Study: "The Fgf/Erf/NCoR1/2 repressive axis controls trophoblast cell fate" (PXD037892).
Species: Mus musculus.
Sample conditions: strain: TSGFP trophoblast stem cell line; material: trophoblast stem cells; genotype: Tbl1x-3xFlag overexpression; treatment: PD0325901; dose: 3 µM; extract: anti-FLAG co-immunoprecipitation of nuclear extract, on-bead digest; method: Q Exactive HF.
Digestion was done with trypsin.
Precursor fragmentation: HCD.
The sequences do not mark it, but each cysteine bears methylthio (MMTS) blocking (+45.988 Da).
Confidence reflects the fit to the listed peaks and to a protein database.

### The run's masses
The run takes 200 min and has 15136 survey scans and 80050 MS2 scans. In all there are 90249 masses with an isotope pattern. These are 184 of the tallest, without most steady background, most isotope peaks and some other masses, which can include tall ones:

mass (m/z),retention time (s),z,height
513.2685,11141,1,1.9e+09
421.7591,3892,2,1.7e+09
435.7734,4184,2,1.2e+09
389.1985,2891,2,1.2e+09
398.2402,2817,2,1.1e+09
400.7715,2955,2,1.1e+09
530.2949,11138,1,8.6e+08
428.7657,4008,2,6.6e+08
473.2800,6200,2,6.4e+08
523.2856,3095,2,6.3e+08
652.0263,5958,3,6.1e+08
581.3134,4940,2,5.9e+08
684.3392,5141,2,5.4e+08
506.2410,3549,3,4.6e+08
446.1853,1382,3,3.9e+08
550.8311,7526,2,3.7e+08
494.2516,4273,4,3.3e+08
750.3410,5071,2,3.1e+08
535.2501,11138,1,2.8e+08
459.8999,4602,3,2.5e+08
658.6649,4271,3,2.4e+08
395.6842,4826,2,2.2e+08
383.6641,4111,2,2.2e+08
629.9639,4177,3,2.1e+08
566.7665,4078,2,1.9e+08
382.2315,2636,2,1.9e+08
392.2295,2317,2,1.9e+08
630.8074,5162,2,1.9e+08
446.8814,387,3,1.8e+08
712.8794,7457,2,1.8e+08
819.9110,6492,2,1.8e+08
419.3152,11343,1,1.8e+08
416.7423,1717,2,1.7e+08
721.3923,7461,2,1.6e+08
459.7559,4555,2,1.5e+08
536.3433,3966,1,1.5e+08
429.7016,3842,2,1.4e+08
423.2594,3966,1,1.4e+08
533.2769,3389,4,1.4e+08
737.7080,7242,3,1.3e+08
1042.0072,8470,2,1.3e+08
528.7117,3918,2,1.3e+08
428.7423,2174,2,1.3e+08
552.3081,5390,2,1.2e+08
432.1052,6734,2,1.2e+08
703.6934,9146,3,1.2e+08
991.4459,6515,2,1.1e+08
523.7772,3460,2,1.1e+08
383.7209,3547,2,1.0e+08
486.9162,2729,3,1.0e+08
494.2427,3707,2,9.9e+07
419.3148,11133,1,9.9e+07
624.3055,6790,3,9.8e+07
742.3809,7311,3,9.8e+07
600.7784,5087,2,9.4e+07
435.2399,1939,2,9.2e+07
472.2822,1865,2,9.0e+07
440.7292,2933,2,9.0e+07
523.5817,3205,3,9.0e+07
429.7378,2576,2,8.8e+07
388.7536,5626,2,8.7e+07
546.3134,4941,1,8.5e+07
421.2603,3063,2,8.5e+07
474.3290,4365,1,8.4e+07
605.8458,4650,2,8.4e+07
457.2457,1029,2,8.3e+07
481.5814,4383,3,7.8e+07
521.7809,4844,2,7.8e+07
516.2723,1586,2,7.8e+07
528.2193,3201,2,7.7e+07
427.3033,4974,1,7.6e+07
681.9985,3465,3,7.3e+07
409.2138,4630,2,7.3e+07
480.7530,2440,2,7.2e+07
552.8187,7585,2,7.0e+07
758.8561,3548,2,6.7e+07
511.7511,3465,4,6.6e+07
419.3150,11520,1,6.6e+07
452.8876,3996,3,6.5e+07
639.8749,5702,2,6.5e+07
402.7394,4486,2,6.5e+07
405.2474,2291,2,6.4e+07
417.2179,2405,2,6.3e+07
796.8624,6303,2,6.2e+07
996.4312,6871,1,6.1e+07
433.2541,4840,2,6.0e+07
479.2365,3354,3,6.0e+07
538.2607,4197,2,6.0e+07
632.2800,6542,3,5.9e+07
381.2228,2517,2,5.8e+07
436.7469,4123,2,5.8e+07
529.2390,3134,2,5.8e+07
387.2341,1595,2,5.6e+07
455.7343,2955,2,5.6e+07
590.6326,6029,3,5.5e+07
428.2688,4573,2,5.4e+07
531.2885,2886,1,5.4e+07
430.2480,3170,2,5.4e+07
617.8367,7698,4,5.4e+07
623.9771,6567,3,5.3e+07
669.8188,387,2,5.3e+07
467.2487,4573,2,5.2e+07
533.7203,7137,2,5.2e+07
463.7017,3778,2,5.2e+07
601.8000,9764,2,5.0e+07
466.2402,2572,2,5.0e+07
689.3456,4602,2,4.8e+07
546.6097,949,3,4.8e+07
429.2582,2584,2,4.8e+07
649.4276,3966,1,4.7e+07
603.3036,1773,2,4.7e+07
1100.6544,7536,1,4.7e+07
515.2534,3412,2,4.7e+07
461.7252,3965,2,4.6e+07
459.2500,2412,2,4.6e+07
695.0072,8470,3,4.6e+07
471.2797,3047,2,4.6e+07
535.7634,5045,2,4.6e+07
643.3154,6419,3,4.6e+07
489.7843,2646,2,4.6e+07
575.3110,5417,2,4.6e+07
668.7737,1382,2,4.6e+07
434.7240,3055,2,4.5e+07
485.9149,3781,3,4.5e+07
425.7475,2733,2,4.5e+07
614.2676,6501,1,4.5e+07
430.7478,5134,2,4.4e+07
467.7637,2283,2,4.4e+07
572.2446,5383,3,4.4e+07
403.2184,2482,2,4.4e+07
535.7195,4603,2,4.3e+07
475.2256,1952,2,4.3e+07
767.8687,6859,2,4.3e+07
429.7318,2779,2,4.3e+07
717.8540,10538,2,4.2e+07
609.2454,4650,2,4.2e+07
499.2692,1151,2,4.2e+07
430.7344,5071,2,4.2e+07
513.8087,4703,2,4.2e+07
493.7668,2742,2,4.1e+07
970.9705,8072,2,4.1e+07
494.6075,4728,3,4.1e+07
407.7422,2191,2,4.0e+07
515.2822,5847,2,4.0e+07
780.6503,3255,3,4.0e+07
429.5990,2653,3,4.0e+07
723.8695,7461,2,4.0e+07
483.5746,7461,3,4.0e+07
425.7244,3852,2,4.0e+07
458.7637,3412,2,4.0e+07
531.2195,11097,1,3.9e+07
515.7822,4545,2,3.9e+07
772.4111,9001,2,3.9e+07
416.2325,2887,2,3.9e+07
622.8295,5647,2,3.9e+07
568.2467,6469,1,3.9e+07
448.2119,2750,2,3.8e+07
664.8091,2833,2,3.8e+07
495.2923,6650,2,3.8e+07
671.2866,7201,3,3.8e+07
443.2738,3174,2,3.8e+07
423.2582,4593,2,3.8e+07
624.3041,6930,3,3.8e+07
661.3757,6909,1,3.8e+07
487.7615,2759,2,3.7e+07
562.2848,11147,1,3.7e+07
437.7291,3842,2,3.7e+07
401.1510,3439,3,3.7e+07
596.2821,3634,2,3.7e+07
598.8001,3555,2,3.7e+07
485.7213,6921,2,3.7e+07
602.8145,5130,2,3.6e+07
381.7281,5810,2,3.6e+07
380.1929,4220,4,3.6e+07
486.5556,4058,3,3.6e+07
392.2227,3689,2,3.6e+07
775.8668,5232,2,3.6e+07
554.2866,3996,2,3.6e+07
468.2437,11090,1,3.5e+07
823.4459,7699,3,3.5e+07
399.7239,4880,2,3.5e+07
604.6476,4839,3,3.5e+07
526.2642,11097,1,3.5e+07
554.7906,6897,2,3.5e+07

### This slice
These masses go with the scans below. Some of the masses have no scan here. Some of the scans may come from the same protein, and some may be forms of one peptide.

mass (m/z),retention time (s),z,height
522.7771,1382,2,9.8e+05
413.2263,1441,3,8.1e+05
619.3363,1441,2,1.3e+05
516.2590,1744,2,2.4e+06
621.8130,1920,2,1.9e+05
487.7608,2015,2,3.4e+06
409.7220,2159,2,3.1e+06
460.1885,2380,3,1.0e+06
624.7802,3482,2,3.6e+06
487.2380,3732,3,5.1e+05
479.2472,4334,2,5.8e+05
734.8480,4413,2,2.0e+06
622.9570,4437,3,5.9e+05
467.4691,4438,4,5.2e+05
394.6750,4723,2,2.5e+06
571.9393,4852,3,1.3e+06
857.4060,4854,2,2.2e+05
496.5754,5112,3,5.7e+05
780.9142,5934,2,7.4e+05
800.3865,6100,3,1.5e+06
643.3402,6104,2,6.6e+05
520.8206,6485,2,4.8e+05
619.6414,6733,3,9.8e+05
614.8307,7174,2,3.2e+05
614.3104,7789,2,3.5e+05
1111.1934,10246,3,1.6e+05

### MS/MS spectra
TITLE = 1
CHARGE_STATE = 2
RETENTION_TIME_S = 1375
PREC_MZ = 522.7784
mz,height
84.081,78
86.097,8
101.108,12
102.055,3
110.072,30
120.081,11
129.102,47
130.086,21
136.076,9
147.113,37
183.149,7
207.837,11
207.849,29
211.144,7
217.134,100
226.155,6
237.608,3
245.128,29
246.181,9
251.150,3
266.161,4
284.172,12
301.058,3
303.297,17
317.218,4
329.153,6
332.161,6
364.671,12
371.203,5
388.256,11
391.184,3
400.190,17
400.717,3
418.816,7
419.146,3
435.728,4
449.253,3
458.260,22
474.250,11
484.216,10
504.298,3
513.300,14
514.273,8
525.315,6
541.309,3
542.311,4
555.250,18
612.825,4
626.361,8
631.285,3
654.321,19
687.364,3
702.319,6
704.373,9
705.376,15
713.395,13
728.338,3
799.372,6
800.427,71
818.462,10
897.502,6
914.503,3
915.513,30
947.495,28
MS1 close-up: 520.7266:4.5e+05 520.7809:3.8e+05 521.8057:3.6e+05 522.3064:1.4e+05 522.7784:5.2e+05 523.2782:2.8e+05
Peptide: PFSSTHAAVK [0.99]
What each peak is: {"Imm-K-NH3": 84.081, "Imm-K": 101.108, "Imm-H": 110.072, "Imm-F": 120.081, "y1-H2O": 129.102, "y1-NH3": 130.086, "y1": 147.113, "a2": 217.134, "b2": 245.128, "y2": 246.181, "y3": 317.218, "b6++": 329.153, "b3": 332.161, "b7++": 364.671, "y4": 388.256, "b8-H2O++": 391.184, "b8++": 400.190, "y8++": 400.717, "y9++": 474.250, "y5": 525.315, "y6": 626.361, "y7": 713.395, "b7": 728.338, "b8": 799.372, "y8": 800.427, "y9": 947.495}

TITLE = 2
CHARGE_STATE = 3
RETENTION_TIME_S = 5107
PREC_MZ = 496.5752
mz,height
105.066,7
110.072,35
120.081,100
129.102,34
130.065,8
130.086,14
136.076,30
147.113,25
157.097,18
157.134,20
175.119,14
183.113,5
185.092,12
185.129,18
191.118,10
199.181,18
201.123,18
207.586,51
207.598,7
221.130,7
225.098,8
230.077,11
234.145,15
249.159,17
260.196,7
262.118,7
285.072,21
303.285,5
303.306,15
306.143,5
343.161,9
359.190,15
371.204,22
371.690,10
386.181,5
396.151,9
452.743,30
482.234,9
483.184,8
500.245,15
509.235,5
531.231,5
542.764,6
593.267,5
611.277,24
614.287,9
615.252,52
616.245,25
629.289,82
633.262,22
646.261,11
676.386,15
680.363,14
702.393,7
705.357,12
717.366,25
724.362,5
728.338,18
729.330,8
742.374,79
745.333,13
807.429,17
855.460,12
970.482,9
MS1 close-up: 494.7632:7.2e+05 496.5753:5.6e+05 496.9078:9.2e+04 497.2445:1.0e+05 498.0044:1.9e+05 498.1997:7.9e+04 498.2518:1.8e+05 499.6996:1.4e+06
Peptide: QGAFNDLIEEHSK [0.99]
What each peak is: {"Imm-H": 110.072, "Imm-F": 120.081, "y1-H2O": 129.102, "y1-NH3": 130.086, "y1": 147.113, "internal HS": 225.098, "internal ND": 230.077, "y2": 234.145, "internal FN": 262.118, "y5-H2O++": 306.143, "internal NDL": 343.161, "y3": 371.204, "y6++": 371.690, "b4-H2O": 386.181, "internal EEH": 396.151, "y4-H2O": 482.234, "internal EEHS": 483.184, "y4": 500.245, "internal IEEH": 509.235, "y9++": 542.764, "y5-H2O": 611.277, "b6-H2O": 615.252, "y5": 629.289, "b6": 633.262, "y6-H2O": 724.362, "b7-H2O": 728.338, "y6": 742.374, "y7": 855.460, "y8": 970.482}

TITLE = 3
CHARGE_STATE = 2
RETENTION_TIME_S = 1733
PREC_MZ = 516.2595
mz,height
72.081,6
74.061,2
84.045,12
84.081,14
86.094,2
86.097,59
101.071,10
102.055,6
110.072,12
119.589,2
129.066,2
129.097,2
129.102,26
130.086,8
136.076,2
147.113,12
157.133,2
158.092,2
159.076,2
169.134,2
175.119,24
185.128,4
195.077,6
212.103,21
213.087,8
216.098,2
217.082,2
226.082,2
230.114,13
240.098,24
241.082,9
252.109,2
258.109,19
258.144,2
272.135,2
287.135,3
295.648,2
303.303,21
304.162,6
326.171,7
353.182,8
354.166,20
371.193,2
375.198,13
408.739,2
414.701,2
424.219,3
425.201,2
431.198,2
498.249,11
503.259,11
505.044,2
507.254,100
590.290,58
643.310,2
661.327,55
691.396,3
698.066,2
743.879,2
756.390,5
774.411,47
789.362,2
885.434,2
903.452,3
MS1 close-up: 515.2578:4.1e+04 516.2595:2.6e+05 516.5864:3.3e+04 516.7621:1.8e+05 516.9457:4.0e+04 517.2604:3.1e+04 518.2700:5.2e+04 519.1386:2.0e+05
Peptide: QELASQAER [0.99]
What each peak is: {"Imm-E-H2O": 84.045, "Imm-L/I": 86.097, "a1": 101.071, "Imm-E": 102.055, "internal LA-CO": 157.133, "y1-NH3": 158.092, "internal AS": 159.076, "y1": 175.119, "internal LA": 185.128, "internal SQ": 216.098, "a2": 230.114, "b2-H2O": 240.098, "b2-NH3": 241.082, "b2": 258.109, "y2-NH3": 287.135, "y5++": 295.648, "y2": 304.162, "b3-H2O": 353.182, "b3-NH3": 354.166, "b3": 371.193, "y3": 375.198, "b4-H2O": 424.219, "b4-NH3": 425.201, "y4": 503.259, "parent-H2O++": 507.254, "y5": 590.290, "y6": 661.327, "y7": 774.411, "y8": 903.452}

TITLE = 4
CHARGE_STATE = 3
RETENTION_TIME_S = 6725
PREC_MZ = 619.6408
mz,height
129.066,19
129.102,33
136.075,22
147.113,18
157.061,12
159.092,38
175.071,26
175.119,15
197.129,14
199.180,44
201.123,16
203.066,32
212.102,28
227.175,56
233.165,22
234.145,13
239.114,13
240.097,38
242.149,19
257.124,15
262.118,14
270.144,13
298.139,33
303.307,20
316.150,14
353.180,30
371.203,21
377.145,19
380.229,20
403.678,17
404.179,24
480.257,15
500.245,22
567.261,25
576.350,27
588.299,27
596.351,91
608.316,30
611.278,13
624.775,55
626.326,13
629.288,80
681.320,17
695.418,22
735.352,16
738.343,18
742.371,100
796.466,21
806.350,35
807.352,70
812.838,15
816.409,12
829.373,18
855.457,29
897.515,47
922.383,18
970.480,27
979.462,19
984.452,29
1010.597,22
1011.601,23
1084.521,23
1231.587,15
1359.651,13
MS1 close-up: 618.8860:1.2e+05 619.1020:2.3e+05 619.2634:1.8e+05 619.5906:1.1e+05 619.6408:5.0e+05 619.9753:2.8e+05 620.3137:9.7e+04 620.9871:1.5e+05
Against scan 2, the neutral mass is about 369.20 Da heavier. Shared peaks include that scan's y1, y2, y3, y4, y5, y6, y7 and y8.
Peptide: QQLQGAFNDLIEEHSK [0.99]
What each peak is: {"y1-H2O": 129.102, "y1": 147.113, "y2": 234.145, "b2-H2O": 239.114, "b2-NH3": 240.097, "b2": 257.124, "b3-NH3": 353.180, "y3": 371.203, "internal FND": 377.145, "b4-H2O": 480.257, "y4": 500.245, "b6-H2O": 608.316, "y5-H2O": 611.278, "b6": 626.326, "y5": 629.288, "y13-H2O++": 735.352, "y6": 742.371, "y7": 855.457, "y8": 970.480, "b9-H2O": 984.452, "y9": 1084.521, "y10": 1231.587, "y12": 1359.651}

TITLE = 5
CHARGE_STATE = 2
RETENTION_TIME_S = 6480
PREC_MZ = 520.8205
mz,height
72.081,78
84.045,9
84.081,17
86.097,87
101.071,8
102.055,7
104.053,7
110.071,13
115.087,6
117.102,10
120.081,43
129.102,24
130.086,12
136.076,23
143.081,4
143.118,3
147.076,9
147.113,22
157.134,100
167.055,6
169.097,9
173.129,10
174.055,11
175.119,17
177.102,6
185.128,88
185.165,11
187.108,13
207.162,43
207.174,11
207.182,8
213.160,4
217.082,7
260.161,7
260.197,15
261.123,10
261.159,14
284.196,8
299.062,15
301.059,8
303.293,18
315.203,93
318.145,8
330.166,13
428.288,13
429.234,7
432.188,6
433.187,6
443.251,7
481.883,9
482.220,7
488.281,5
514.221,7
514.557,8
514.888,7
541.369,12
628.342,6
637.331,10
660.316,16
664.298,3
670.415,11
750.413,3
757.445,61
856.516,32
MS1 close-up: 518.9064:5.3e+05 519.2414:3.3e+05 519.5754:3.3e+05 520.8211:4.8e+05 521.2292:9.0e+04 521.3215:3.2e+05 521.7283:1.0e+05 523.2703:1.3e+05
Peptide: ALVSELLPAK [0.99]
What each peak is: {"Imm-V": 72.081, "Imm-E-H2O": 84.045, "Imm-K-NH3": 84.081, "Imm-L/I": 86.097, "Imm-E": 102.055, "y1-H2O": 129.102, "y1-NH3": 130.086, "y1": 147.113, "a2": 157.134, "internal PA": 169.097, "b2": 185.128, "internal LV-CO": 185.165, "internal VS": 187.108, "internal LV": 213.160, "internal SE": 217.082, "b3": 284.196, "y3": 315.203, "internal SEL": 330.166, "y4": 428.288, "internal LVSE": 429.234, "internal SELL": 443.251, "y5": 541.369, "y6": 670.415, "y7": 757.445, "y8": 856.516}

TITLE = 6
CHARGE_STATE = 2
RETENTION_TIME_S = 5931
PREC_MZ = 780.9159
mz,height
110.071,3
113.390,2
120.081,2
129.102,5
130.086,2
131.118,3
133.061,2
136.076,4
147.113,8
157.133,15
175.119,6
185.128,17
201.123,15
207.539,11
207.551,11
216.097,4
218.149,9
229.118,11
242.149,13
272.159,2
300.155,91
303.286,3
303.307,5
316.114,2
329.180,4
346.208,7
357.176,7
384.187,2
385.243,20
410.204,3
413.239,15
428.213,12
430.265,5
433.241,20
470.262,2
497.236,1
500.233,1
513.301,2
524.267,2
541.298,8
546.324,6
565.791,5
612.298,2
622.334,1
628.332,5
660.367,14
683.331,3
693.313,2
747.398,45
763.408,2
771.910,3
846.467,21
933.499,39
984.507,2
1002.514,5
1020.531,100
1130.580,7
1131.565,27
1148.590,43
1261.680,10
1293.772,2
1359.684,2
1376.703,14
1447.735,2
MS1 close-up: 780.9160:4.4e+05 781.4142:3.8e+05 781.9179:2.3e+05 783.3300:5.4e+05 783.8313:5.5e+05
Peptide: IADLQSSVSNLSQAK [0.99]
What each peak is: {"y1-H2O": 129.102, "y1-NH3": 130.086, "y1": 147.113, "a2": 157.133, "b2": 185.128, "y2-NH3": 201.123, "internal QS": 216.097, "y2": 218.149, "internal DL": 229.118, "internal LQ": 242.149, "a3": 272.159, "b3": 300.155, "y3-NH3": 329.180, "y3": 346.208, "internal DLQ": 357.176, "a4": 385.243, "b4": 413.239, "internal ADLQ": 428.213, "y4": 433.241, "a5": 513.301, "b5-NH3": 524.267, "b5": 541.298, "y5": 546.324, "y11-H2O++": 565.791, "y12-H2O++": 622.334, "b6": 628.332, "y6": 660.367, "y7": 747.398, "parent-H2O++": 771.910, "y8": 846.467, "y9": 933.499, "y10-H2O": 1002.514, "y10": 1020.531, "y11-H2O": 1130.580, "y11-NH3": 1131.565, "y11": 1148.590, "y12": 1261.680, "y13-NH3": 1359.684, "y13": 1376.703, "y14": 1447.735}

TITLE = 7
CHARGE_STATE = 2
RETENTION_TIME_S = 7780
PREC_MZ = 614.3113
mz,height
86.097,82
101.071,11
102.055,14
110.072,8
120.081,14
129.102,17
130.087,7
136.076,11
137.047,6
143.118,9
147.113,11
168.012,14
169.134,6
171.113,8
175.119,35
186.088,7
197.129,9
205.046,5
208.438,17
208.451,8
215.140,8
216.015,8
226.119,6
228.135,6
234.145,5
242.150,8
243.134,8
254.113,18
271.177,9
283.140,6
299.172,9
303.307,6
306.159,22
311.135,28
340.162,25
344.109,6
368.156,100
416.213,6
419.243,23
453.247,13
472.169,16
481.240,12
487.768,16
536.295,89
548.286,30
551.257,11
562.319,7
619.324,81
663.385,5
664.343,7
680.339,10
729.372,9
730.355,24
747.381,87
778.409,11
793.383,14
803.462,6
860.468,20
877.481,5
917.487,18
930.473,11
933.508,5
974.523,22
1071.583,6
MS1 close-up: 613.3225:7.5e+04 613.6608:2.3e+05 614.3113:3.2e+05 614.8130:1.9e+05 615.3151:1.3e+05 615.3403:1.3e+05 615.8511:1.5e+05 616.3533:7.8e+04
Peptide: (-17.03)-QAAGGLQAELMR [0.99]
What each peak is: {"Imm-L/I": 86.097, "Imm-Q": 101.071, "Imm-E": 102.055, "internal GL-CO": 143.118, "internal GL": 171.113, "y1": 175.119, "internal AGG": 186.088, "internal EL-CO": 215.140, "a3": 226.119, "internal GGL": 228.135, "internal LQ": 242.150, "internal EL": 243.134, "b3": 254.113, "a4": 283.140, "internal GLQ": 299.172, "y2": 306.159, "b4": 311.135, "a5": 340.162, "b5": 368.156, "y3": 419.243, "a6": 453.247, "b6": 481.240, "y4": 548.286, "y5": 619.324, "b8": 680.339, "y6-H2O": 729.372, "y6-NH3": 730.355, "y6": 747.381, "y7": 860.468, "y8": 917.487}

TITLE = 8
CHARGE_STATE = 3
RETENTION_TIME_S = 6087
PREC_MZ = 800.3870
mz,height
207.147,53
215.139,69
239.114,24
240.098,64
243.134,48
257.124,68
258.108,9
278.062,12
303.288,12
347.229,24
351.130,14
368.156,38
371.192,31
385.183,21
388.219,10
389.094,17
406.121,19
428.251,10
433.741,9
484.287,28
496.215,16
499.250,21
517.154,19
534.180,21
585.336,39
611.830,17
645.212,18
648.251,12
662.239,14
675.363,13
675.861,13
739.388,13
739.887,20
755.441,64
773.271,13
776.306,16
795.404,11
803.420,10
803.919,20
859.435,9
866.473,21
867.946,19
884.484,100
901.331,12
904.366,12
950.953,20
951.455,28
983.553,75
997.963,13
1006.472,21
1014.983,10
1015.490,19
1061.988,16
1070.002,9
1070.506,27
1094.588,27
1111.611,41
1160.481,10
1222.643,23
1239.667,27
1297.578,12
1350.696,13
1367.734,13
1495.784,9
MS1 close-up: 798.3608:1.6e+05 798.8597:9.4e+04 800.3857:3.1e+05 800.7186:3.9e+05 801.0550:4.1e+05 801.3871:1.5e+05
Peptide: LEQQCQQQQQQVEGLTHSLK [0.99]
What each peak is: {"a2": 215.139, "internal TH": 239.114, "internal EQ-H2O": 240.098, "b2": 243.134, "internal QQ": 257.124, "internal EQ": 258.108, "internal QC": 278.062, "y3": 347.229, "b3": 371.192, "internal QQQ": 385.183, "internal QQC": 406.121, "y8-H2O++": 433.741, "y4": 484.287, "b4": 499.250, "internal QQCQ": 534.180, "y5": 585.336, "y11-NH3++": 611.830, "b5": 648.251, "y12-H2O++": 675.363, "y12-NH3++": 675.861, "y13-H2O++": 739.388, "y13-NH3++": 739.887, "y7": 755.441, "b6": 776.306, "y14-H2O++": 803.420, "y14-NH3++": 803.919, "y8-H2O": 866.473, "y15-NH3++": 867.946, "y8": 884.484, "b7": 904.366, "y16++": 950.953, "y16++ iso1": 951.455, "y9": 983.553, "y17-NH3++": 1006.472, "y17++": 1014.983, "y17++ iso1": 1015.490, "y18-H2O++": 1070.002, "y18-NH3++": 1070.506, "y10-NH3": 1094.588, "y10": 1111.611, "b9": 1160.481, "y11-NH3": 1222.643, "y11": 1239.667, "y12-NH3": 1350.696, "y12": 1367.734, "y13": 1495.784}

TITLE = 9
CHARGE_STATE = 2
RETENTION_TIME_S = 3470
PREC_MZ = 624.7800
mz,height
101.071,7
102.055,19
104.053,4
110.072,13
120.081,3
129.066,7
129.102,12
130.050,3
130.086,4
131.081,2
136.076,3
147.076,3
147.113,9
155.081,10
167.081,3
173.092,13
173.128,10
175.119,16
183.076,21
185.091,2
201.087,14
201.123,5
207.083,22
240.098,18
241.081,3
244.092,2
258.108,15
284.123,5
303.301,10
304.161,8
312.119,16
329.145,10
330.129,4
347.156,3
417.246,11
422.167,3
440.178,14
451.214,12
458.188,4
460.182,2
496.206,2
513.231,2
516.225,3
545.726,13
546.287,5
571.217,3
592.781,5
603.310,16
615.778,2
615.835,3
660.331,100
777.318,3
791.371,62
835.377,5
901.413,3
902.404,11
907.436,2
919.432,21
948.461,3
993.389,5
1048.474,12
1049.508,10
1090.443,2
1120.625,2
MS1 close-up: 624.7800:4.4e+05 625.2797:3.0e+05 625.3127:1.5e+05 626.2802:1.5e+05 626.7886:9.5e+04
Peptide: EAEQMGGELER [0.99]
What each peak is: {"Imm-Q": 101.071, "a1": 102.055, "Imm-M": 104.053, "a2": 173.092, "y1": 175.119, "b2-H2O": 183.076, "b2": 201.087, "internal EQ-H2O": 240.098, "internal GGE": 244.092, "internal EQ": 258.108, "y2": 304.161, "b3-H2O": 312.119, "internal AEQ": 329.145, "b3": 330.129, "y3": 417.246, "b4-H2O": 440.178, "y8-H2O++": 451.214, "b4": 458.188, "internal AEQM": 460.182, "y9-NH3++": 516.225, "y4": 546.287, "b5-H2O": 571.217, "y5": 603.310, "parent-H2O++": 615.778, "y6": 660.331, "y7": 791.371, "y8-H2O": 901.413, "y8-NH3": 902.404, "y8": 919.432, "y9": 1048.474}

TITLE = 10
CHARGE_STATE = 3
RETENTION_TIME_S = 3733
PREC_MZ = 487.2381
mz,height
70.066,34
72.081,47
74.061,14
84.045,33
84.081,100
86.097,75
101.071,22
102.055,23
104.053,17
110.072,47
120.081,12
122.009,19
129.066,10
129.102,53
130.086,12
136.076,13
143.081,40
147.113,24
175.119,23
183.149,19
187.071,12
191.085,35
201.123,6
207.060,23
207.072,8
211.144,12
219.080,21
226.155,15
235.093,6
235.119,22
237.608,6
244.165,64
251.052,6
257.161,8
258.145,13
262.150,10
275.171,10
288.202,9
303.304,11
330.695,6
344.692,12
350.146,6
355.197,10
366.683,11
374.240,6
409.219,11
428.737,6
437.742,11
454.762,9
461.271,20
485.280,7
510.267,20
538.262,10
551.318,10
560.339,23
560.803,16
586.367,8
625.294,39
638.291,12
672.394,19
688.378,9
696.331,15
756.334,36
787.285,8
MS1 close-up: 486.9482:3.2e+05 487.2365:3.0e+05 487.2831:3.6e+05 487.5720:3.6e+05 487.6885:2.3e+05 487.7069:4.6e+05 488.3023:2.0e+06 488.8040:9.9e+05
Peptide: HPSSTQCLVSVQK [0.99]
What each peak is: {"Imm-P": 70.066, "Imm-V": 72.081, "y1++": 74.061, "Imm-Q-NH3": 84.045, "Imm-K-NH3": 84.081, "Imm-L/I": 86.097, "Imm-Q": 101.071, "Imm-H": 110.072, "y1-H2O": 129.102, "y1-NH3": 130.086, "y1": 147.113, "b2": 235.119, "y2-H2O": 257.161, "y2-NH3": 258.145, "y2": 275.171, "y3": 374.240, "y4": 461.271, "y5": 560.339, "b6": 638.291, "b7": 787.285}

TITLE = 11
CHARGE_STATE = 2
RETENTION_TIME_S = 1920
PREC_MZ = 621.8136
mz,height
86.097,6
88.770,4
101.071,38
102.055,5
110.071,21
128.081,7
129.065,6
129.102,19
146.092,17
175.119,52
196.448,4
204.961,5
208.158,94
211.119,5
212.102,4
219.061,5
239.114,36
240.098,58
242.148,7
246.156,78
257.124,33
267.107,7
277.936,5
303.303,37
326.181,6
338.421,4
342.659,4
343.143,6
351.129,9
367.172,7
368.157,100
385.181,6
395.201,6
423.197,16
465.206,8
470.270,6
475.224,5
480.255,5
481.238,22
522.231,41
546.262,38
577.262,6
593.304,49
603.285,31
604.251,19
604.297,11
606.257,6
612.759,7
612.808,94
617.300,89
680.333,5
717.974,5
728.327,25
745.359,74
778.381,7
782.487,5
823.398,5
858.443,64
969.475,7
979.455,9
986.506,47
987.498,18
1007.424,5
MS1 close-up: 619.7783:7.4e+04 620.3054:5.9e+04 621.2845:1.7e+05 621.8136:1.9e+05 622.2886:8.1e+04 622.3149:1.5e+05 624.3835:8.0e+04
Peptide: QQQLQAANDAR [0.99]
What each peak is: {"Imm-L/I": 86.097, "a1": 101.071, "y1": 175.119, "b2-H2O": 239.114, "b2-NH3": 240.098, "internal QL": 242.148, "y2": 246.156, "b2": 257.124, "b3-H2O": 367.172, "b3-NH3": 368.157, "b3": 385.181, "y4": 475.224, "b4-H2O": 480.255, "b4-NH3": 481.238, "y5": 546.262, "parent-H2O++": 612.808, "y6": 617.300, "b6-NH3": 680.333, "y7-NH3": 728.327, "y7": 745.359, "y8": 858.443, "y9-NH3": 969.475, "b9-H2O": 979.455, "y9": 986.506}

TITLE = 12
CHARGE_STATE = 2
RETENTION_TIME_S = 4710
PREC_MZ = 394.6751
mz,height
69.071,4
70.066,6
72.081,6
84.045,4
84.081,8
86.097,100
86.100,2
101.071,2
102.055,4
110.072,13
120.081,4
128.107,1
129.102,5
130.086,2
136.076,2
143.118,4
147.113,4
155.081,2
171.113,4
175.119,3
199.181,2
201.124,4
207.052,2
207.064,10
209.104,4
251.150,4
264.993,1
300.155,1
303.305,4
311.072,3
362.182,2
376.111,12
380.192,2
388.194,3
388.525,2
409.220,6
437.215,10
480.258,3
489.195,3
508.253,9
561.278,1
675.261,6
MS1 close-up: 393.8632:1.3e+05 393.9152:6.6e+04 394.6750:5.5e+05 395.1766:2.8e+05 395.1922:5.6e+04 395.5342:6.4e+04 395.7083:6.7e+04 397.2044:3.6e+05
Peptide: no peptide assigned

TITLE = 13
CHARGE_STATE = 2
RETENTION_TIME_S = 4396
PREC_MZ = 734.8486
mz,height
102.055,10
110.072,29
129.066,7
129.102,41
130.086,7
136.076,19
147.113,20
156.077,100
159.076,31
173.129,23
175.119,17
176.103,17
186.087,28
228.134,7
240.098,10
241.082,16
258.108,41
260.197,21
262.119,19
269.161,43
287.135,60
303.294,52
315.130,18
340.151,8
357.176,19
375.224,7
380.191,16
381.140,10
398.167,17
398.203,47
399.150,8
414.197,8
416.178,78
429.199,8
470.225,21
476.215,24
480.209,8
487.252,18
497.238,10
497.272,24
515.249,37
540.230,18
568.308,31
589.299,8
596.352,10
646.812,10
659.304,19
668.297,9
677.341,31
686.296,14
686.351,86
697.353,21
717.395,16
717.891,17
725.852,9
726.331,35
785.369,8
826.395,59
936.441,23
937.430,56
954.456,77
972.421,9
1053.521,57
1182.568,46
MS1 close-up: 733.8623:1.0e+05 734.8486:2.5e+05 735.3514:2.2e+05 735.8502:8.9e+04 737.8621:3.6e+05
Peptide: TGQEVQEEAVEIH [0.99]
What each peak is: {"Imm-E": 102.055, "Imm-H": 110.072, "y1": 156.077, "b2": 159.076, "internal GQ": 186.087, "internal VQ": 228.134, "internal QE-H2O": 240.098, "internal QE": 258.108, "y2": 269.161, "b3": 287.135, "internal GQE": 315.130, "internal QEV": 357.176, "y3-H2O": 380.191, "b4-H2O": 398.167, "y3": 398.203, "b4-NH3": 399.150, "internal GQEV": 414.197, "b4": 416.178, "internal EEAV": 429.199, "a5": 487.252, "b5-H2O": 497.238, "y4": 497.272, "b5": 515.249, "y5": 568.308, "y11-H2O++": 646.812, "y6": 697.353, "parent-NH3++": 726.331, "y7": 826.395, "y8-H2O": 936.441, "y8-NH3": 937.430, "y8": 954.456, "b9": 972.421, "y9": 1053.521, "y10": 1182.568}

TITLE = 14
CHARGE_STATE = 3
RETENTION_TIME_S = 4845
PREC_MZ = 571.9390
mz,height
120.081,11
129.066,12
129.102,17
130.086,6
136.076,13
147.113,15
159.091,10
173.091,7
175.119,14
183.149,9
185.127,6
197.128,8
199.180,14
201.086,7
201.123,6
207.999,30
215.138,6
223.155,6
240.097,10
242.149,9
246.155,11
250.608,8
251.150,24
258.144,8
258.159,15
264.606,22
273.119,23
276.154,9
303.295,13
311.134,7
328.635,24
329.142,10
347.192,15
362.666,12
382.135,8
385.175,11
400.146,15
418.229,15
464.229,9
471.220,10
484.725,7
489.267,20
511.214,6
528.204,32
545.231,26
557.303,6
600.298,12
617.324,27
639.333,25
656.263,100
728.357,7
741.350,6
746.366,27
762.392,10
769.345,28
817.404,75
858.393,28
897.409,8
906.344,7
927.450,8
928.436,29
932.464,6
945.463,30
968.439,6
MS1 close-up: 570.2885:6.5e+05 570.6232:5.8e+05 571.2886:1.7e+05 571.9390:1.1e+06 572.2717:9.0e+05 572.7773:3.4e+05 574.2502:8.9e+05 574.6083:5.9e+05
Peptide: HLCQQLQAEQAAAEK [0.99]
What each peak is: {"y1-H2O": 129.102, "y1-NH3": 130.086, "y1": 147.113, "internal AE-CO": 173.091, "internal AE": 201.086, "a2": 223.155, "internal QL": 242.149, "b2": 251.150, "y2-H2O": 258.144, "b4++": 264.606, "y2": 276.154, "internal QAE-H2O": 311.134, "b5++": 328.635, "internal QAE": 329.142, "y3": 347.192, "b3-H2O": 382.135, "b6++": 385.175, "b3": 400.146, "y4": 418.229, "y9-H2O++": 464.229, "b8++": 484.725, "y5": 489.267, "b4": 528.204, "y6-NH3": 600.298, "y6": 617.324, "b5": 656.263, "y7-H2O": 728.357, "a6": 741.350, "y7": 746.366, "b6": 769.345, "y8": 817.404, "b7": 897.409, "y9-H2O": 927.450, "y9-NH3": 928.436, "y9": 945.463, "b8": 968.439}

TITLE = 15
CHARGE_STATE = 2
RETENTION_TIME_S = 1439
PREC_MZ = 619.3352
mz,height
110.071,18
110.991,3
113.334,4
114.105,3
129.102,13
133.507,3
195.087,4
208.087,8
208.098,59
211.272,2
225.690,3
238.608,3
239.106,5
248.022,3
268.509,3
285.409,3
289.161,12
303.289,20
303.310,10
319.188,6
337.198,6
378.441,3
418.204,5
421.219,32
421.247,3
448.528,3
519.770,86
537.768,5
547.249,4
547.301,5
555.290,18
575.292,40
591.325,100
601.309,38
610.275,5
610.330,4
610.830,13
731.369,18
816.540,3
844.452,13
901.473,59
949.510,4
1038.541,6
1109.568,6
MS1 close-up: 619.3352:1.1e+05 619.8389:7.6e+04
Peptide: KAHGLLAEENR [0.99]
What each peak is: {"Imm-H": 110.071, "internal HG": 195.087, "y2": 289.161, "b3-H2O": 319.188, "b3": 337.198, "y3": 418.204, "y9++": 519.770, "y4": 547.249, "y10++": 555.290, "parent-H2O++": 610.330, "y6": 731.369, "y7": 844.452, "y8": 901.473, "b9": 949.510, "y9": 1038.541, "y10": 1109.568}

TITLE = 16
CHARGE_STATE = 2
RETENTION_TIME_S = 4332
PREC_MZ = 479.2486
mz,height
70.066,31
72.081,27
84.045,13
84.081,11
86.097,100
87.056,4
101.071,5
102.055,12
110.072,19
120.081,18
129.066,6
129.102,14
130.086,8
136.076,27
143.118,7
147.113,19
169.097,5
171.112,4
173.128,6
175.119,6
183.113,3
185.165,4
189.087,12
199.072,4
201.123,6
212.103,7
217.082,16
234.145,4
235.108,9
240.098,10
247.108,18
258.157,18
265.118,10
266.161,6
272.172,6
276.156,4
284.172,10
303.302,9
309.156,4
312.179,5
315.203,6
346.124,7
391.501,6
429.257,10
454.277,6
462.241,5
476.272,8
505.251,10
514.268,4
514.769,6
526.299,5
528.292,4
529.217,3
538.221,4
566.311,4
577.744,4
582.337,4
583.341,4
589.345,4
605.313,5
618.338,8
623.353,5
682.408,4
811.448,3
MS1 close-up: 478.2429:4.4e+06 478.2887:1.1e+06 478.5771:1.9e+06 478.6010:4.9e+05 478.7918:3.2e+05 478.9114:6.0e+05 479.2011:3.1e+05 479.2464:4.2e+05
Peptide: (-17.03)-QQLETVEK [0.99]
What each peak is: {"Imm-V": 72.081, "a1": 84.045, "Imm-K-NH3": 84.081, "Imm-L/I": 86.097, "Imm-Q": 101.071, "Imm-E": 102.055, "y1-H2O": 129.102, "y1-NH3": 130.086, "y1": 147.113, "a2": 212.103, "b2": 240.098, "y2": 276.156, "y4": 476.272, "y5": 605.313}

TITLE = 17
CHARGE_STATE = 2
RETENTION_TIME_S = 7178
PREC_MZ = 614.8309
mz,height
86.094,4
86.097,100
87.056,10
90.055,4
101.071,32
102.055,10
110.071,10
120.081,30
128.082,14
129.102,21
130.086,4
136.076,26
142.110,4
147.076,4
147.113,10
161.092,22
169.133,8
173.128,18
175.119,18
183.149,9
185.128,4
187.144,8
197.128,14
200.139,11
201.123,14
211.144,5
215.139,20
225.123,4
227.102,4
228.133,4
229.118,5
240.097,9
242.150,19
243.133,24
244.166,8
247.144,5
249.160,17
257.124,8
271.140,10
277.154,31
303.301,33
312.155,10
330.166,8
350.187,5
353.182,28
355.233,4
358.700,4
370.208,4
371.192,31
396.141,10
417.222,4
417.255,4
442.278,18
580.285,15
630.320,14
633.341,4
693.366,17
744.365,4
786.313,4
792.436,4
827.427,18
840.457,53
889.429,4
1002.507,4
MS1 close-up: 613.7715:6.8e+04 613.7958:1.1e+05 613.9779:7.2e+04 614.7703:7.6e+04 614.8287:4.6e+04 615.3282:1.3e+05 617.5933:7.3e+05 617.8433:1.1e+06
Peptide: LESLQQQLQAA [0.75]
What each peak is: {"Imm-L/I": 86.097, "y1": 90.055, "Imm-Q": 101.071, "Imm-E": 102.055, "y2": 161.092, "a2": 215.139, "b2-H2O": 225.123, "b2": 243.133, "y3-H2O": 271.140, "b3-H2O": 312.155, "b3": 330.166, "internal LQQ": 370.208, "b7": 827.427}

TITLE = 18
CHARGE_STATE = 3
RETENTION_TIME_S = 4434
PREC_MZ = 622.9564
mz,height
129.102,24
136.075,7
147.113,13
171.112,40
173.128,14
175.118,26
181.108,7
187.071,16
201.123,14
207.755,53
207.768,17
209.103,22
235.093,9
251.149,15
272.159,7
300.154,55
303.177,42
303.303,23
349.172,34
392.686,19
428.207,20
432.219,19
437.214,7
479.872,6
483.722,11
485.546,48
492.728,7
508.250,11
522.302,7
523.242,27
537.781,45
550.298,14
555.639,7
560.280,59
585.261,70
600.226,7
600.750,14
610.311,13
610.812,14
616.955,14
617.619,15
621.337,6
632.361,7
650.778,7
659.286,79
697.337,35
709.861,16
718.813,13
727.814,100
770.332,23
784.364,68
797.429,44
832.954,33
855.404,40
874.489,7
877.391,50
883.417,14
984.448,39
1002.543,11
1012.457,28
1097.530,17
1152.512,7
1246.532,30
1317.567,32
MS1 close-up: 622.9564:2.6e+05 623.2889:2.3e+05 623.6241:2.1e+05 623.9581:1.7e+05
Peptide: IGELHACIEASHQEQR [0.99]
What each peak is: {"b2": 171.112, "y1": 175.118, "internal HA-CO": 181.108, "internal GE": 187.071, "internal HA": 209.103, "internal LH": 251.149, "a3": 272.159, "b3": 300.154, "y2": 303.177, "y5++": 349.172, "y6++": 392.686, "y7++": 428.207, "y3": 432.219, "internal GELH": 437.214, "y8-H2O++": 483.722, "y8++": 492.728, "a5": 522.302, "y13+++": 523.242, "b5": 550.298, "y4": 560.280, "y15+++": 585.261, "parent-H2O+++": 616.955, "b6": 621.337, "y11-NH3++": 650.778, "y11++": 659.286, "y5": 697.337, "y12-H2O++": 718.813, "y12++": 727.814, "b7": 770.332, "y6": 784.364, "y7": 855.404, "y15++": 877.391, "b8": 883.417, "y8": 984.448, "b9": 1012.457, "y9": 1097.530, "b11-H2O": 1152.512, "y10": 1246.532, "y11": 1317.567}

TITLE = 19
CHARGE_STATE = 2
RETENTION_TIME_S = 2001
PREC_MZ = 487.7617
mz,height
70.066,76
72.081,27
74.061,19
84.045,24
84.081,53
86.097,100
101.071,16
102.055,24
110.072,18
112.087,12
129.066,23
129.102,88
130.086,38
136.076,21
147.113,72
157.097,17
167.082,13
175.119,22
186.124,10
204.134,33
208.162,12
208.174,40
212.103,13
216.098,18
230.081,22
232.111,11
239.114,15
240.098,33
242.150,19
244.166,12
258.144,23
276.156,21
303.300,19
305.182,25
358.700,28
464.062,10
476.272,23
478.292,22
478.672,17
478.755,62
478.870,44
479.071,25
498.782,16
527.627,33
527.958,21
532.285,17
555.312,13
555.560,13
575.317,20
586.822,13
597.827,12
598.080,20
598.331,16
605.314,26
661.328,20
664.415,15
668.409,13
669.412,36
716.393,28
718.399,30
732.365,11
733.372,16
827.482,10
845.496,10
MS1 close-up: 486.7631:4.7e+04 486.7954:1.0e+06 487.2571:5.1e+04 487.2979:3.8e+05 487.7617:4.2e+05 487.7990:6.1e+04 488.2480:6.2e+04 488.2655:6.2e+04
Compared with scan 16, this peptide measures about 17.03 Da heavier. The peaks in common include scan 16's y1, y2, y4 and y5.
Peptide: QQLETVEK [0.98]
What each peak is: {"Imm-V": 72.081, "Imm-T": 74.061, "Imm-E-H2O": 84.045, "Imm-K-NH3": 84.081, "Imm-L/I": 86.097, "a1": 101.071, "Imm-E": 102.055, "y1-H2O": 129.102, "y1-NH3": 130.086, "y1": 147.113, "b2-H2O": 239.114, "b2-NH3": 240.098, "y2-H2O": 258.144, "y2": 276.156, "y4": 476.272, "parent-H2O++": 478.755, "y5": 605.314, "y6": 718.399}

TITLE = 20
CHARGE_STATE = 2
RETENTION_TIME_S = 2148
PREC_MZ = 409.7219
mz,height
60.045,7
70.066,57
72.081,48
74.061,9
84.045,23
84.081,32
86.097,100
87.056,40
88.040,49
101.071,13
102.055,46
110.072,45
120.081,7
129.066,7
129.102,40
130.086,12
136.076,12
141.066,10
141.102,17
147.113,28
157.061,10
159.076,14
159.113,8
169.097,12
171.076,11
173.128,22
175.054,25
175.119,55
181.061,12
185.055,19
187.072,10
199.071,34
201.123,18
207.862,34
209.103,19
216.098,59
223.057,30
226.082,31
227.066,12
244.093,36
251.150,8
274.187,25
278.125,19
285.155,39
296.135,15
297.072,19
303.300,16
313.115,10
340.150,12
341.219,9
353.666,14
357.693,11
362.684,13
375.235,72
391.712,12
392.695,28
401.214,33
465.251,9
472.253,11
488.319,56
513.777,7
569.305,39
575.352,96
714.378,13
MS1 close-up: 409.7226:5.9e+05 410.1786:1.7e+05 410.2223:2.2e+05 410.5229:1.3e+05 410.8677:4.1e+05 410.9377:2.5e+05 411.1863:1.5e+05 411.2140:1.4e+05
Peptide: NESLTVR [0.99]
What each peak is: {"Imm-S": 60.045, "Imm-V": 72.081, "Imm-T": 74.061, "Imm-E-H2O": 84.045, "Imm-L/I": 86.097, "a1": 87.056, "Imm-E": 102.055, "internal SL-CO": 173.128, "y1": 175.119, "internal SL": 201.123, "a2": 216.098, "b2-H2O": 226.082, "b2-NH3": 227.066, "b2": 244.093, "y2": 274.187, "b3-H2O": 313.115, "y3": 375.235, "y4": 488.319, "y5": 575.352}

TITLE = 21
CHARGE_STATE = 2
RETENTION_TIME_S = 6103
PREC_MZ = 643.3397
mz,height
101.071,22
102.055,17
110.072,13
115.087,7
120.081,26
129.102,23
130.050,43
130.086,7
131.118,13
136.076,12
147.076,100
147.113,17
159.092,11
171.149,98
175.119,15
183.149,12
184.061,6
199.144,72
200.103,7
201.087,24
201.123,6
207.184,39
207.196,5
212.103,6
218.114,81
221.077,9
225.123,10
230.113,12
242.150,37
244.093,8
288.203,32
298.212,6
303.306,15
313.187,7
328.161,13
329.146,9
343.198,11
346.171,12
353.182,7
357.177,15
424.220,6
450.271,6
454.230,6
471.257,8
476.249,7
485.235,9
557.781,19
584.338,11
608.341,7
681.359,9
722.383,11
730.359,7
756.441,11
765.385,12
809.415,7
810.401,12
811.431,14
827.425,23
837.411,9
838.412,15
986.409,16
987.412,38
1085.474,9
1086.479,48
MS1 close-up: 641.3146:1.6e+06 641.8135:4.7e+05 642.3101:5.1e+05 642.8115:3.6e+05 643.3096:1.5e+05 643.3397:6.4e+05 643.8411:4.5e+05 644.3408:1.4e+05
Peptide: LQTQLNELQAQ [0.99]
What each peak is: {"Imm-Q": 101.071, "Imm-E": 102.055, "y1-NH3": 130.050, "y1": 147.076, "y2-H2O": 200.103, "y2-NH3": 201.087, "y2": 218.114, "b2-NH3": 225.123, "b2": 242.150, "internal LQA": 313.187, "y3-H2O": 328.161, "y3-NH3": 329.146, "b3": 343.198, "y3": 346.171, "internal LNE": 357.177, "b4-NH3": 454.230, "b4": 471.257, "internal QLNE": 485.235, "b5": 584.338, "b6-NH3": 681.359, "b7-H2O": 809.415, "b7-NH3": 810.401, "b7": 827.425}

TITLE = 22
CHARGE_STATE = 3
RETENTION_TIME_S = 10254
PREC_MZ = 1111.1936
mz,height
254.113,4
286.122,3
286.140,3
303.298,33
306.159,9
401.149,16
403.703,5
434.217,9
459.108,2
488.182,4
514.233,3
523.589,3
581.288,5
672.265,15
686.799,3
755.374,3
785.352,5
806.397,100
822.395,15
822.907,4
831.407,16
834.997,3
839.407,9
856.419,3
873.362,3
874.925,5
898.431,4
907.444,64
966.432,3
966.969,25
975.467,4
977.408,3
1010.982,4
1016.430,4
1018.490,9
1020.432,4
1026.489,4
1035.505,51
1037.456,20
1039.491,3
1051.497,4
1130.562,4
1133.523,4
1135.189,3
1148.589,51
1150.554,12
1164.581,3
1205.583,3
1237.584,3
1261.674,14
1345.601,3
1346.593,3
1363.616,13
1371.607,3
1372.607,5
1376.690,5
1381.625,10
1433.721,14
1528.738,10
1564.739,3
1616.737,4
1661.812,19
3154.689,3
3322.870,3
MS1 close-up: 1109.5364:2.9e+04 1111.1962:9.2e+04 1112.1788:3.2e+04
Peptide: IASSSSENNFLSGSP(+15.99)SSPMGDILQTPQFQMR picked at isotope +2 [0.90]
What each peak is: {"internal PMG": 286.122, "internal GDI": 286.140, "y2": 306.159, "internal PMGD": 401.149, "y6++": 403.703, "y3": 434.217, "internal PMGDI": 514.233, "y4": 581.288, "y6": 806.397, "y14-H2O++": 822.395, "y14-NH3++": 822.907, "y14++": 831.407, "b9-NH3": 873.362, "y15++": 874.925, "y7": 907.444, "y18++": 1018.490, "b10-NH3": 1020.432, "y8": 1035.505, "b10": 1037.456, "b11-NH3": 1133.523, "y9": 1148.589, "b12": 1237.584, "y10": 1261.674, "b14-H2O": 1363.616, "y11": 1376.690, "b14": 1381.625, "y12": 1433.721, "y14": 1661.812}

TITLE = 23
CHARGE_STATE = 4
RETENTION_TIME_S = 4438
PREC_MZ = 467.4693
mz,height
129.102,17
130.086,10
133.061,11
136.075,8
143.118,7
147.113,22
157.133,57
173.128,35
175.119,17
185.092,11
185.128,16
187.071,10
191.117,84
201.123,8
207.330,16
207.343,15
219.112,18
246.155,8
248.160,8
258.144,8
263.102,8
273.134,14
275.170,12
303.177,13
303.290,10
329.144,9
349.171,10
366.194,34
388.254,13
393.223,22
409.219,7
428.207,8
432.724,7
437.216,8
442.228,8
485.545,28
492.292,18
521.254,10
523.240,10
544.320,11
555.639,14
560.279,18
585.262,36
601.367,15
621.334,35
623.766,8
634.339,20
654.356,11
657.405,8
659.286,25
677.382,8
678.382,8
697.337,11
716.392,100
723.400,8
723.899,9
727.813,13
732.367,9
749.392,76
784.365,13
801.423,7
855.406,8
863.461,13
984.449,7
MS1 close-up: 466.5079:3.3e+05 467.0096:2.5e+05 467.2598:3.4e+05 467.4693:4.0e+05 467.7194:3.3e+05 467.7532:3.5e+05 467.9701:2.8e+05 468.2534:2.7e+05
Same neutral mass as scan 18, at another charge and at about the same time. Recurring here: scan 18's y6, y7, y7++, y8, y11++, y12++, y13+++ and y15+++.
Peptide: IGELHACIEASHQEQR [0.99]
What each peak is: {"a2": 143.118, "y1": 175.119, "y2": 303.177, "y5++": 349.171, "y7++": 428.207, "internal GELH": 437.216, "y12+++": 485.545, "y13+++": 523.240, "y4": 560.279, "y15+++": 585.262, "b6": 621.334, "y10++": 623.766, "y11++": 659.286, "y5": 697.337, "y12++": 727.813, "y6": 784.365, "y7": 855.406, "y8": 984.449}

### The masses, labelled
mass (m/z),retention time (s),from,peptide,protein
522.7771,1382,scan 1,PFSSTHAAVK,Numa1
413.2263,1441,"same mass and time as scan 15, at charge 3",KAHGLLAEENR,Numa1
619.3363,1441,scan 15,KAHGLLAEENR,Numa1
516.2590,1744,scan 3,QELASQAER,Numa1
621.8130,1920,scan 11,QQQLQAANDAR,Numa1
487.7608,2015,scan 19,QQLETVEK,Numa1
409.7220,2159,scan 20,NESLTVR,Numa1
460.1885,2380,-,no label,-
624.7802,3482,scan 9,EAEQMGGELER,Numa1
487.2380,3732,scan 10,HPSSTQCLVSVQK,Numa1
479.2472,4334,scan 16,(-17.03)-QQLETVEK,Numa1
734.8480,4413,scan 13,TGQEVQEEAVEIH,Numa1
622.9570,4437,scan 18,IGELHACIEASHQEQR,Numa1
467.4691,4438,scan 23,IGELHACIEASHQEQR,Numa1
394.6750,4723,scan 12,no label,-
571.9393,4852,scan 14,HLCQQLQAEQAAAEK,Numa1
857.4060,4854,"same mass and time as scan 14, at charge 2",HLCQQLQAEQAAAEK,Numa1
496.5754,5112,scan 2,QGAFNDLIEEHSK,Numa1
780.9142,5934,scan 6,IADLQSSVSNLSQAK,Numa1
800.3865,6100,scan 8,LEQQCQQQQQQVEGLTHSLK,Numa1
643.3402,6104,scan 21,LQTQLNELQAQ,Numa1
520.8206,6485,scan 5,ALVSELLPAK,Numa1
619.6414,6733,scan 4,QQLQGAFNDLIEEHSK,Numa1
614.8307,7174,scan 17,LESLQQQLQAA (uncertain),"Numa1, if the peptide is right"
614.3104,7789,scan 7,(-17.03)-QAAGGLQAELMR,Numa1
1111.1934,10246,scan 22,IASSSSENNFLSGSP(+15.99)SSPMGDILQTPQFQMR picked at isotope +2,Numa1

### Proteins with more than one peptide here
- Scans 1, 2, 3, 4, 5, 6, 7, 8, 9, 10, 11, 13, 14, 15, 16, 18, 19, 20, 21, 22 and 23: 19 peptides of Nuclear mitotic apparatus protein 1 (Numa1, E9Q7G0). These scans cover residues 74-86, 185-215, 283-289, 333-348, 466-480, 598-605, 615-625, 646-661, 837-849, 946-955, 960-970, 1128-1147, 1309-1317, 1351-1375, 1386-1397, 1438-1448 and 1571-1581 of its 2094 residues. Scan 17 may belong here too.